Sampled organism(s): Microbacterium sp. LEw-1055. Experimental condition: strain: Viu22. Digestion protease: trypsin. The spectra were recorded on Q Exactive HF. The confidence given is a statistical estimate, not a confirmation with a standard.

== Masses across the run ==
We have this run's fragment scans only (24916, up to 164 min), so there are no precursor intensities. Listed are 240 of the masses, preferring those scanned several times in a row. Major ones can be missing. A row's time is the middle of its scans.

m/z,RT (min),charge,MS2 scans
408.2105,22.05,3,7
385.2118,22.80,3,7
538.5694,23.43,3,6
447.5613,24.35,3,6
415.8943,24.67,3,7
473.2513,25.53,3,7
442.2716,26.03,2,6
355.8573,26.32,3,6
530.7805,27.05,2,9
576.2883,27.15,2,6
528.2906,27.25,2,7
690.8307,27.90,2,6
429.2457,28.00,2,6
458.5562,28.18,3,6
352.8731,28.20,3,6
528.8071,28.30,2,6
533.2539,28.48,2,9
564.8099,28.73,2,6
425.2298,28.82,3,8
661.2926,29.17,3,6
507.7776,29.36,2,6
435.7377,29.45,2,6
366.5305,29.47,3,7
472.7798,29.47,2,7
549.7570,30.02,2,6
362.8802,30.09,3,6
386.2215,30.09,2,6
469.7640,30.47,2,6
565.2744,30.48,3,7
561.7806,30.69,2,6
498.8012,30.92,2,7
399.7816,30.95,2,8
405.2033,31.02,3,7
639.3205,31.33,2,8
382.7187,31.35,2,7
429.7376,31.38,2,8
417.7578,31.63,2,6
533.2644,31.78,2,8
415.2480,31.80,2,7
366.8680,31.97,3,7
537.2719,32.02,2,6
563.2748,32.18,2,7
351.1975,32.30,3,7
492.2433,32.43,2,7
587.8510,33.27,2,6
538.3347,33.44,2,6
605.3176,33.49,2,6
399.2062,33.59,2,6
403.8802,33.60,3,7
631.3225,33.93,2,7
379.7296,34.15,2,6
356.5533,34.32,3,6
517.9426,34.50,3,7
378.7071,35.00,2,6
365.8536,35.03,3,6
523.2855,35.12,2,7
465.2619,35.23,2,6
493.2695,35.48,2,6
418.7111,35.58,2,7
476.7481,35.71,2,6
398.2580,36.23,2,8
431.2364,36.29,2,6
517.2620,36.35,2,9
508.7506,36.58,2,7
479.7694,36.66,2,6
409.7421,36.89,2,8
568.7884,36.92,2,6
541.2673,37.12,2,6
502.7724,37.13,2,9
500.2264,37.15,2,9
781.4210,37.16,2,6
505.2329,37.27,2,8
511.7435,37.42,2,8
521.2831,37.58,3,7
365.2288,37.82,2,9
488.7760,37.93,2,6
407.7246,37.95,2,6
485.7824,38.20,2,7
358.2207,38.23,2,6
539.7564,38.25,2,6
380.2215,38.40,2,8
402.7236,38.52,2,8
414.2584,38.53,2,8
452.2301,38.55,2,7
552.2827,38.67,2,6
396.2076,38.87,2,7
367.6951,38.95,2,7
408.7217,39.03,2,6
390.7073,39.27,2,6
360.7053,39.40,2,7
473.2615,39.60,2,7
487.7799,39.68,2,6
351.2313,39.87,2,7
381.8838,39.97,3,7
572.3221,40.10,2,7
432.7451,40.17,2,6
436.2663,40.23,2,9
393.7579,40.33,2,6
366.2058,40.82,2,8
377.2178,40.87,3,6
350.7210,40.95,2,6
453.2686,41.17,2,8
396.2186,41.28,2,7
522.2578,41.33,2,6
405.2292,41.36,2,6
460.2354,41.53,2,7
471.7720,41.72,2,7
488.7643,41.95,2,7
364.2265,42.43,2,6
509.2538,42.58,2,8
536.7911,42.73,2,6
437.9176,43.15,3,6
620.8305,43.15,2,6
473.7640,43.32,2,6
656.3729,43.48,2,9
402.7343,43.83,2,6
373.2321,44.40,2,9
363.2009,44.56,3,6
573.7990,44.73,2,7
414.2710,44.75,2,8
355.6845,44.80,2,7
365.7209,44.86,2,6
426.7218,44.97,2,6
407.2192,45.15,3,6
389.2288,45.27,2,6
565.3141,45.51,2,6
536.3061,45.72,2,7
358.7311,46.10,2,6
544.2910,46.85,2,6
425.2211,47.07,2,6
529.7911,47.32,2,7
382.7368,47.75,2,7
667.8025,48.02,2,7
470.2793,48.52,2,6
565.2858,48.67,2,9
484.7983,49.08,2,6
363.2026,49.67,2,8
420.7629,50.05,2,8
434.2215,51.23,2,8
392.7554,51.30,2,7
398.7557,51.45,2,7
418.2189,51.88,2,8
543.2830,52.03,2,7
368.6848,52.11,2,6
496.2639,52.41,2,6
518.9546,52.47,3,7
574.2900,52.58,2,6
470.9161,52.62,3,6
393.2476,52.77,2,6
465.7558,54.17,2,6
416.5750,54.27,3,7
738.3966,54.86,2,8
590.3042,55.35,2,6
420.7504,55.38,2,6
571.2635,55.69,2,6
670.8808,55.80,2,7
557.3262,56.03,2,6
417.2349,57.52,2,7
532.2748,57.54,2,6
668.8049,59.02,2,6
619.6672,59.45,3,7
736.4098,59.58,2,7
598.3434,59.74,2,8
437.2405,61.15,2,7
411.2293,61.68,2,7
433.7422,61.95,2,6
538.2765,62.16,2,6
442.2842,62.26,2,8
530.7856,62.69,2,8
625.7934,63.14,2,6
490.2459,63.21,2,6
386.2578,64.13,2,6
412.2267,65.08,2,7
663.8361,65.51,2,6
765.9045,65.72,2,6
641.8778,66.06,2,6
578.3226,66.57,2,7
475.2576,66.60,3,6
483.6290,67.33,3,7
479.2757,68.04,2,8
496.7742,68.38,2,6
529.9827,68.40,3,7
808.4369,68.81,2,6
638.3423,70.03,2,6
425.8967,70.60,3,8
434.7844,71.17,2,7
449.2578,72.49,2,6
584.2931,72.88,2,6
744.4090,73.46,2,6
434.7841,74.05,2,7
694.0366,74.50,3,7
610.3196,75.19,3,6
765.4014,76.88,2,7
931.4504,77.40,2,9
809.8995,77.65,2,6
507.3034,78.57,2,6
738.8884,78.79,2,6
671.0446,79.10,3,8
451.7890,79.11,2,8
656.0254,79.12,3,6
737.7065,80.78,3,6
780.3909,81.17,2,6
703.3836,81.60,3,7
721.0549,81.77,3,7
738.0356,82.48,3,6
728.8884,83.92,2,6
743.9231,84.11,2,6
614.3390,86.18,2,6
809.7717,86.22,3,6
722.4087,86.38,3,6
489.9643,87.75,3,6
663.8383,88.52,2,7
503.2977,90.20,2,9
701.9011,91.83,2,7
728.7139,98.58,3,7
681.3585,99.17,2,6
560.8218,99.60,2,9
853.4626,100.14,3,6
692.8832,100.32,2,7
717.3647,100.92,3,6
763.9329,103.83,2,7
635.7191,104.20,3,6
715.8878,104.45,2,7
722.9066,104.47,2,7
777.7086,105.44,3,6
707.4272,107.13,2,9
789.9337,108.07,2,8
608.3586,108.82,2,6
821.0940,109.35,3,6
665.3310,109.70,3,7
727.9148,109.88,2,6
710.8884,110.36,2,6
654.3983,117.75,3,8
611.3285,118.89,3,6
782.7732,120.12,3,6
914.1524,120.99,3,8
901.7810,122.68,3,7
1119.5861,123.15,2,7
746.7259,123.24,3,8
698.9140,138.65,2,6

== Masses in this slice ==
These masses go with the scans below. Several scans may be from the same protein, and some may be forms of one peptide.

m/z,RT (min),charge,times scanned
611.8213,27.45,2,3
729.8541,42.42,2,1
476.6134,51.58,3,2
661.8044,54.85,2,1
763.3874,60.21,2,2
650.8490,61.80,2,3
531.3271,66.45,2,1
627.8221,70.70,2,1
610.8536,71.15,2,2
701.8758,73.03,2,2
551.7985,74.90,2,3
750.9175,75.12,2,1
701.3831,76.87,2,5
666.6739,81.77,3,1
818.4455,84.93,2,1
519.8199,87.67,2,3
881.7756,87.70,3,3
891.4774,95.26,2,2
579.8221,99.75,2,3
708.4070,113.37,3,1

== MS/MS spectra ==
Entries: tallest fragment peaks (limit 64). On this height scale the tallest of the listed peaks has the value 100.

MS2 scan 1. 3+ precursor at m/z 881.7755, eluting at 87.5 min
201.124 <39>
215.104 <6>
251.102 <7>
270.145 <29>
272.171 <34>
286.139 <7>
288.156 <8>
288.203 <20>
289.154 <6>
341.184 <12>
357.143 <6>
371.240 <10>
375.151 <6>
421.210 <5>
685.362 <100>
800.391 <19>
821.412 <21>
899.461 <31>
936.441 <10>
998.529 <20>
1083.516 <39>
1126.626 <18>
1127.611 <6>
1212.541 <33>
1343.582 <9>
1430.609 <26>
Peak annotations:
- 685.362: y7
- 201.124: b2
- 899.461: y9
- 270.145: b3-H2O
- 288.203: y2
- 998.529: y10
- 800.391: y8
- 1126.626: y11
- 341.184: b4-H2O
- 288.156: b3
- 286.139: int(DVA)
- 375.151: int(SATD)
- 215.104: int(DV)
Best hit: SLSATDVADLSGDDAVKVVDGPGGEIR - 0.90
Likely also present: AVYSMEFDSYAEVPR, charge 2, m/z 882.40; its peaks: y2 272.171, y3 371.240, b4 421.210, y7 821.412, y8 936.441, y9 1083.516

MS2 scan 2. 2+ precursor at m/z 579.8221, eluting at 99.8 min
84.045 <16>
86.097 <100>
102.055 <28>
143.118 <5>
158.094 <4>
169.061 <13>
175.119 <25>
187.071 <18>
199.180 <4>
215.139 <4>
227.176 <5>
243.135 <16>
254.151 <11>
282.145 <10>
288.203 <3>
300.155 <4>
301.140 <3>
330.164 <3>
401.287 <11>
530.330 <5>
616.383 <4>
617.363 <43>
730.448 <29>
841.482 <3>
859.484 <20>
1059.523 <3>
Peak annotations:
- 86.097: immonium L/I
- 617.363: y5
- 730.448: y6
- 102.055: a1
- 175.119: y1
- 859.484: y7
- 187.071: b2
- 243.135: int(LE)
- 84.045: immonium E-H2O
- 169.061: b2-H2O
- 401.287: y3
- 282.145: b3-H2O
- 530.330: y4
- 227.176: int(LL)
- 215.139: int(LE-CO)
- 199.180: int(LL-CO)
- 300.155: b3
- 158.094: y1-NH3
- 841.482: y7-H2O
- 288.203: y2
- 330.164: int(ELS)
Best hit: EGLELSELLR - 0.99

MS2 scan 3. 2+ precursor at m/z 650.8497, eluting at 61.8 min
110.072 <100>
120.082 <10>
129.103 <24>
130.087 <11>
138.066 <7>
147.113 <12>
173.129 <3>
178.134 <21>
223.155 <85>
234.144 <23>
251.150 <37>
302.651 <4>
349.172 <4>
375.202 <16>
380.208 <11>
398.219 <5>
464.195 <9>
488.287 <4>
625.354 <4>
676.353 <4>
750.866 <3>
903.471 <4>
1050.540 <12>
Peak annotations:
- 110.072: immonium H
- 223.155: a2
- 251.150: b2
- 129.103: y1-H2O
- 234.144: y2
- 375.202: int(FVQ)
- 147.113: y1
- 1050.540: y9
- 380.208: b3-H2O
- 130.087: y1-NH3
- 120.082: immonium F
- 464.195: y4
- 398.219: b3
- 349.172: y3
- 625.354: b5
- 676.353: y6
- 488.287: int(IFVQ)
- 903.471: y8
Best hit: HIFVQLVDDSK - 0.99

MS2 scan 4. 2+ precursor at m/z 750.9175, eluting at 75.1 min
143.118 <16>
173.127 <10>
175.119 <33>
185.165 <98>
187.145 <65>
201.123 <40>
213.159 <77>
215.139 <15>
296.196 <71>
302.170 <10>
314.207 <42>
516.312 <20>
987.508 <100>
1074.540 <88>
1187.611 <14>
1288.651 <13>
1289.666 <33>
Peak annotations:
- 987.508: y9
- 185.165: a2
- 1074.540: y10
- 213.159: b2
- 296.196: b3-H2O
- 187.145: int(TI-CO)
- 314.207: b3
- 201.123: int(VT)
- 175.119: y1
- 516.312: y4
- 215.139: int(TI)
- 1187.611: y11
- 302.170: int(TIS)
- 173.127: int(VT-CO)
Best hit: IVTISPTSADEIVR - 0.90

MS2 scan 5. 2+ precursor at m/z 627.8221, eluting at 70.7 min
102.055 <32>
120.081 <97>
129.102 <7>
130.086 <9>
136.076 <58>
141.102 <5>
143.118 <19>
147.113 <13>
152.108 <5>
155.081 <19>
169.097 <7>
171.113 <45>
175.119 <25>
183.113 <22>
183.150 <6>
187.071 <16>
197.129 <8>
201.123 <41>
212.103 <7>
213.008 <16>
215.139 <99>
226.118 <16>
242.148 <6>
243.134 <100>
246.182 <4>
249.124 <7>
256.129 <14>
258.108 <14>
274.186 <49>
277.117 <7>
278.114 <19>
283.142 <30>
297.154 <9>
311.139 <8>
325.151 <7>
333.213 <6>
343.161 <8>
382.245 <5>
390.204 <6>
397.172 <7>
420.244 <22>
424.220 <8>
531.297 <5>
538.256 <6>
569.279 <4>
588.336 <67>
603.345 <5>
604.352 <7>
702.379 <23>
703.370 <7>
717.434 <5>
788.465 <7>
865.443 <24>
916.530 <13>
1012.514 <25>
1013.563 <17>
Peak annotations:
- 243.134: b2
- 215.139: a2
- 120.081: immonium F
- 588.336: y6
- 136.076: immonium Y
- 102.055: immonium E
- 283.142: int(NPA)
- 1012.514: y9
- 865.443: y8
- 702.379: y7
- 420.244: y4
- 278.114: int(YN)
- 256.129: int(PAS)
- 147.113: y1
- 130.086: y1-NH3
- 343.161: int(PASS)
- 311.139: int(FY)
- 424.220: y8-H2O^2
- 129.102: y1-H2O
- 212.103: int(NP)
- 169.097: int(PA)
- 277.117: int(EF)
- 249.124: int(EF-CO)
- 390.204: b3
- 333.213: y3
- 141.102: int(PA-CO)
- 246.182: y2
Best hit: LEFYNPASSVK - 0.99
Protein: Cysteine synthase (RSA3_12600, A0A147F5J4, Microbacterium testaceum)

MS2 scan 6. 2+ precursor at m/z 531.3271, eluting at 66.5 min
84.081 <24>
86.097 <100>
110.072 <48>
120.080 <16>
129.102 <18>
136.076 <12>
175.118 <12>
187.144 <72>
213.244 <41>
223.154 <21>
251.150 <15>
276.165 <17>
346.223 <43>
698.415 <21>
Peak annotations:
- 86.097: immonium L/I
- 110.072: immonium H
- 346.223: b3-H2O
- 698.415: y6
- 223.154: a2
- 251.150: b2
- 175.118: y1
Best hit: HLIPALLER - 0.90

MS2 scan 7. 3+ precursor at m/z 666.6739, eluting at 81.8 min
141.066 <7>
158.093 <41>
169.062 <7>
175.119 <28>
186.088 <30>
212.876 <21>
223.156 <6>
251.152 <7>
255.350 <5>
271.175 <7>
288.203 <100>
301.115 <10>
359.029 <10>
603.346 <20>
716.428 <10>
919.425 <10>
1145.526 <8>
Peak annotations:
- 288.203: y2
- 158.093: a2
- 186.088: b2
- 175.119: y1
- 603.346: y5
- 919.425: b8
- 301.115: b3
- 716.428: y6
- 1145.526: b10
- 169.062: b2-NH3
- 251.152: int(HL)
- 271.175: y2-NH3
- 223.156: int(HL-CO)
Best hit: NADLAYRDPEHLLSDLR - 0.99

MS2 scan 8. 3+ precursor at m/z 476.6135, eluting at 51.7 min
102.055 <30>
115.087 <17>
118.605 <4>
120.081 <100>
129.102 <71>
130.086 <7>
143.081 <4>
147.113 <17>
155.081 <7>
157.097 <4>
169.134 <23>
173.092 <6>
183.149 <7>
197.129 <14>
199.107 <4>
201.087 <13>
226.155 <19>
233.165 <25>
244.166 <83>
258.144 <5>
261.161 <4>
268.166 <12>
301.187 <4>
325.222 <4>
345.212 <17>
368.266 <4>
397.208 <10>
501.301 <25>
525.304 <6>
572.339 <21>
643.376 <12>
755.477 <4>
Peak annotations:
- 120.081: immonium F
- 244.166: y2
- 129.102: y1-H2O
- 102.055: immonium E
- 233.165: a2
- 501.301: y5
- 169.134: int(PV-CO)
- 572.339: y6
- 226.155: y2-H2O
- 147.113: y1
- 115.087: int(AA-CO)
- 345.212: y3
- 197.129: int(PV)
- 201.087: int(AE)
- 268.166: int(PVA)
- 643.376: y7
- 397.208: int(PVAE)
- 130.086: y1-NH3
- 173.092: int(AE-CO)
- 258.144: int(GVT)
- 157.097: int(GV)
- 325.222: int(KPV)
- 199.107: int(TP)
- 143.081: int(AA)
- 261.161: b2
Best hit: FLKPVAEAAGVTPK - 0.99

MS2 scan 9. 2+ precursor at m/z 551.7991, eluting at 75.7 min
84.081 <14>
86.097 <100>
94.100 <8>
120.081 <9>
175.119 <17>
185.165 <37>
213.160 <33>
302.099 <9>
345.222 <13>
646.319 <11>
Peak annotations:
- 86.097: immonium L/I
- 185.165: a2
- 213.160: b2
- 175.119: y1
- 345.222: y3
- 646.319: y6
- 302.099: int(GED)
Best hit: VLLMGEDIGR - 0.90

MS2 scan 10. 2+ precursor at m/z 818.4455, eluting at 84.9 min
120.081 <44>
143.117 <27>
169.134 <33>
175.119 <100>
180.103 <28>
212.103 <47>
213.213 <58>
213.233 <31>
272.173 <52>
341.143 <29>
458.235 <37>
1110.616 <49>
Peak annotations:
- 175.119: y1
- 272.173: y2
- 1110.616: y11
- 212.103: b2
- 341.143: b3
Best hit: NPELAAAAQAALIEPR picked at isotope +1 - 0.65 or none of these - 0.35

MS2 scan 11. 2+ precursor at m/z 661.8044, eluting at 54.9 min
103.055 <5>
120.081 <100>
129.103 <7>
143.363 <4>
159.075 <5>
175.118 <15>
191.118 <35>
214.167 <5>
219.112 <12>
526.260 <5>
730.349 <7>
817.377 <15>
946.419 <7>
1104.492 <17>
Peak annotations:
- 120.081: immonium F
- 191.118: a2
- 1104.492: y10
- 817.377: y7
- 175.118: y1
- 219.112: b2
- 946.419: y8
- 730.349: y6
- 159.075: int(GT)
- 526.260: y4
Best hit: FAGTESGFSYTR - 0.99

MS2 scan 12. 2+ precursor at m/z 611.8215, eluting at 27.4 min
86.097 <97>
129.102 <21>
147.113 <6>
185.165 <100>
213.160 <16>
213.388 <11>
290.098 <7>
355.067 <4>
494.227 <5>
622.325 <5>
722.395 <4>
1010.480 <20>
Peak annotations:
- 185.165: a2
- 86.097: immonium L/I
- 129.102: y1-H2O
- 1010.480: y9
- 213.160: b2
- 290.098: int(SSD)
- 147.113: y1
- 622.325: y5
- 494.227: y4
Best hit: VISSDVKESMK - 0.90

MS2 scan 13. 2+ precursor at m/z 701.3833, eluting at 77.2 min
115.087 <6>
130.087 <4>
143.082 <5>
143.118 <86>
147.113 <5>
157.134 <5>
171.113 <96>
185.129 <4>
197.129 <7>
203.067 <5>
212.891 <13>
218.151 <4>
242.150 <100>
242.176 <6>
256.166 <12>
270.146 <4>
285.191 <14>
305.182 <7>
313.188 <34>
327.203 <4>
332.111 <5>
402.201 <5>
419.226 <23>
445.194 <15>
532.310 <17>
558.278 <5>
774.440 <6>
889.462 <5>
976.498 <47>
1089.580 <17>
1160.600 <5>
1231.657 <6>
Peak annotations:
- 242.150: b3
- 171.113: b2
- 143.118: a2
- 976.498: y9
- 313.188: b4
- 419.226: y4
- 1089.580: y10
- 532.310: y5
- 445.194: int(ISDE)
- 285.191: a4
- 256.166: int(AAI)
- 305.182: y3
- 774.440: y7
- 115.087: int(AA-CO)
- 1231.657: y12
- 889.462: y8
- 402.201: y4-NH3
- 143.082: int(AA)
- 147.113: y1
- 157.134: int(AI-CO)
- 332.111: int(SDE)
- 203.067: int(SD)
- 130.087: y1-NH3
- 218.151: y2
- 185.129: int(AI)
Best hit: AVAAISDELLNSAK - 0.99

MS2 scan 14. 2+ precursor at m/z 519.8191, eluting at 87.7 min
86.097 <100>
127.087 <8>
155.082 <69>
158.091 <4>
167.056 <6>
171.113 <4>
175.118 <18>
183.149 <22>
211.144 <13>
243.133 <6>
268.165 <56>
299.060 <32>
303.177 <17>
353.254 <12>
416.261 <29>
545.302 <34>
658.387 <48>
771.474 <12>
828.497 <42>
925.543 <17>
Peak annotations:
- 86.097: immonium L/I
- 155.082: int(PG)
- 268.165: b3
- 658.387: y6
- 828.497: y8
- 545.302: y5
- 416.261: y4
- 183.149: a2
- 175.118: y1
- 303.177: y3
- 925.543: y9
- 211.144: b2
- 771.474: y7
- 127.087: int(PG-CO)
- 243.133: int(LE)
- 158.091: y1-NH3
- 171.113: int(GL)
Best hit: LPGLLELGAR - 0.90 or LPGLIELGAR - 0.10
The sequence fits with Ile and with Leu.
Protein: Bifunctional 3,4-dihydroxy-2-butanone-4-phosphate synthase/GTP cyclohydrolase II (NMQ05_12355, A0ACD4B2Z0, Microbacterium maritypicum)

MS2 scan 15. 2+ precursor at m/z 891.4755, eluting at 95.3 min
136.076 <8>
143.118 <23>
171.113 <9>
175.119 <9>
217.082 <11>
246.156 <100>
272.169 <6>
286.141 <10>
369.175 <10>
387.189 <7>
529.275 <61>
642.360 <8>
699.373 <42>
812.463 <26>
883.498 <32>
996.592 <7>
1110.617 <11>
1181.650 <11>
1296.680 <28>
Peak annotations:
- 246.156: y2
- 529.275: y5
- 699.373: y7
- 883.498: y9
- 1296.680: y13
- 812.463: y8
- 143.118: a2
- 1181.650: y12
- 1110.617: y11
- 217.082: int(DT)
- 286.141: b3
- 369.175: b4-H2O
- 171.113: b2
- 175.119: y1
- 642.360: y6
- 996.592: y10
- 387.189: b4
Best hit: GLDTVDANLALGLPADAR - 0.99
Protein: Bifunctional 3,4-dihydroxy-2-butanone-4-phosphate synthase/GTP cyclohydrolase II (NMQ05_12355, A0ACD4B2Z0, Microbacterium maritypicum)

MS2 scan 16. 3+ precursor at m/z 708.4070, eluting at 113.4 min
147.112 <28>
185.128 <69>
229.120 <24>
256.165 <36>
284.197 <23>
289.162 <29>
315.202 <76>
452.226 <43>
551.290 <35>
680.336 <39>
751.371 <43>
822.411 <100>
Peak annotations:
- 315.202: y3
- 185.128: b2
- 256.165: b3
- 147.112: y1
Best hit: LAALGIDLPVVATPAGSYVPAK - 0.60 or none of these - 0.40
Likely also present: LGLYPADLAEGSIAAEVYGGR, charge 3, m/z 708.03; its peaks: b3 284.197, y3 289.162, y4 452.226, y5 551.290, y6 680.336, y7 751.371, y8 822.411

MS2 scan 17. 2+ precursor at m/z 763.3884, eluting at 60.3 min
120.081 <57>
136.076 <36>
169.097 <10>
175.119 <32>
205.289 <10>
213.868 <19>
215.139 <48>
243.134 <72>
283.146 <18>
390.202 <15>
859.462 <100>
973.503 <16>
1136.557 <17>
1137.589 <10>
Compared with scan 5, this peptide measures about 271.13 Da heavier. Recurring here: that scan's b2 and b3. Shifted by that mass: that scan's y6 to 859.462 (y8 here), y7 to 973.503 (y9 here), y8 to 1136.557 (y10 here).
Peak annotations:
- 859.462: y8
- 243.134: b2
- 120.081: immonium F
- 215.139: a2
- 136.076: immonium Y
- 175.119: y1
- 1136.557: y10
- 973.503: y9
- 390.202: b3
- 169.097: int(PA)
Best hit: LEFYNPASSVKDR - 0.90
Protein: Cysteine synthase (RSA3_12600, A0A147F5J4, Microbacterium testaceum)

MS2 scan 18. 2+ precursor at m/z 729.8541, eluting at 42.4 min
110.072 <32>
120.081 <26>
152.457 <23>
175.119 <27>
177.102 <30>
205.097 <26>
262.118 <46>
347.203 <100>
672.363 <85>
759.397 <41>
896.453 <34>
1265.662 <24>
Peak annotations:
- 347.203: y3
- 672.363: y6
- 262.118: b3
- 759.397: y7
- 896.453: y8
- 110.072: immonium H
- 177.102: a2
- 175.119: y1
- 120.081: immonium F
- 205.097: b2
Best hit: GFGATEHSPIDATR - 0.99

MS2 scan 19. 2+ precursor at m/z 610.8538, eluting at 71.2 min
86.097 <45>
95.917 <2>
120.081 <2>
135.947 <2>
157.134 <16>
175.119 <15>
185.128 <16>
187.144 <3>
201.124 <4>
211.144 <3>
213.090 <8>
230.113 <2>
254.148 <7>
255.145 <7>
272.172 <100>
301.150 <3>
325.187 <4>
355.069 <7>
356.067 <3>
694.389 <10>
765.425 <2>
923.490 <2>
Peak annotations:
- 272.172: y2
- 86.097: immonium L/I
- 157.134: a2
- 185.128: b2
- 175.119: y1
- 694.389: y6
- 255.145: y2-NH3
- 201.124: int(IS)
- 211.144: int(PI)
- 230.113: int(SAA)
- 923.490: y9
- 765.425: y7
Best hit: ALISAAPIPDPR - 0.99
Protein: Oligopeptide ABC transporter ATP-binding protein OppF (oppD, A0A4Y3QLQ8, Microbacterium testaceum)

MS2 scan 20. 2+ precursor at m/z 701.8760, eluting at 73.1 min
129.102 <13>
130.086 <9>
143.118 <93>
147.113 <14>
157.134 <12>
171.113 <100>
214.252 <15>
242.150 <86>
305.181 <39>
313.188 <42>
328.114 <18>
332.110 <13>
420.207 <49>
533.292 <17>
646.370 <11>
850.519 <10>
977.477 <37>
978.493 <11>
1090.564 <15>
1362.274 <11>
Compared with scan 13, the neutral mass is about 0.99 Da heavier. Recurring here: scan 13's b2, b3, b4, y1 and y3. Moved by the same mass: that scan's y4 to 420.207, y5 to 533.292, y9 to 977.477, y10 to 1090.564.
Peak annotations:
- 171.113: b2
- 143.118: a2
- 242.150: b3
- 420.207: y4
- 313.188: b4
- 305.181: y3
- 977.477: y9
- 533.292: y5
- 1090.564: y10
- 147.113: y1
- 332.110: int(SDE)
- 129.102: y1-H2O
- 646.370: y6
- 130.086: y1-NH3
Best hit: AVAAISDELLN[+0.9840]SAK - 0.99

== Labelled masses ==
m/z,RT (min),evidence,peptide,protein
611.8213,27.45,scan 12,VISSDVKESMK,-
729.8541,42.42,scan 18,GFGATEHSPIDATR,-
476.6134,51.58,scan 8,FLKPVAEAAGVTPK,-
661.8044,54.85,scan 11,FAGTESGFSYTR,-
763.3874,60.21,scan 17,LEFYNPASSVKDR,Cysteine synthase (A0A147F5J4)
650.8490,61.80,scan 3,HIFVQLVDDSK,-
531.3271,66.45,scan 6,HLIPALLER,-
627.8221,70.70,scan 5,LEFYNPASSVK,Cysteine synthase (A0A147F5J4)
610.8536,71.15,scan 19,ALISAAPIPDPR,oppD
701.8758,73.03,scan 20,AVAAISDELLN[+0.9840]SAK,-
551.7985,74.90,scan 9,VLLMGEDIGR,-
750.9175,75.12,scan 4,IVTISPTSADEIVR,-
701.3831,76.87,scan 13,AVAAISDELLNSAK,-
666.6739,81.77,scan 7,NADLAYRDPEHLLSDLR,-
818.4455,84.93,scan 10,NPELAAAAQAALIEPR picked at isotope +1 (uncertain),-
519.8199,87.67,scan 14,LPGLLELGAR,"Bifunctional 3,4-dihydroxy-2-butanone-4-phosphate synthase/GTP cyclohydrolase II (A0ACD4B2Z0)"
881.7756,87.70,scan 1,SLSATDVADLSGDDAVKVVDGPGGEIR,-
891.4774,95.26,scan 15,GLDTVDANLALGLPADAR,"Bifunctional 3,4-dihydroxy-2-butanone-4-phosphate synthase/GTP cyclohydrolase II (A0ACD4B2Z0)"
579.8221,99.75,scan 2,EGLELSELLR,-
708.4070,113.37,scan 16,LAALGIDLPVVATPAGSYVPAK (uncertain),-

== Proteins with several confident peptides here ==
- Scans 5 and 17: 2 peptides of Cysteine synthase (RSA3_12600, A0A147F5J4, Microbacterium testaceum). These scans cover residues 35-47 of its 312 residues.
- Scans 14 and 15: 2 peptides of Bifunctional 3,4-dihydroxy-2-butanone-4-phosphate synthase/GTP cyclohydrolase II (NMQ05_12355, A0ACD4B2Z0, Microbacterium maritypicum). These scans cover residues 175-184 and 323-340 of its 422 residues.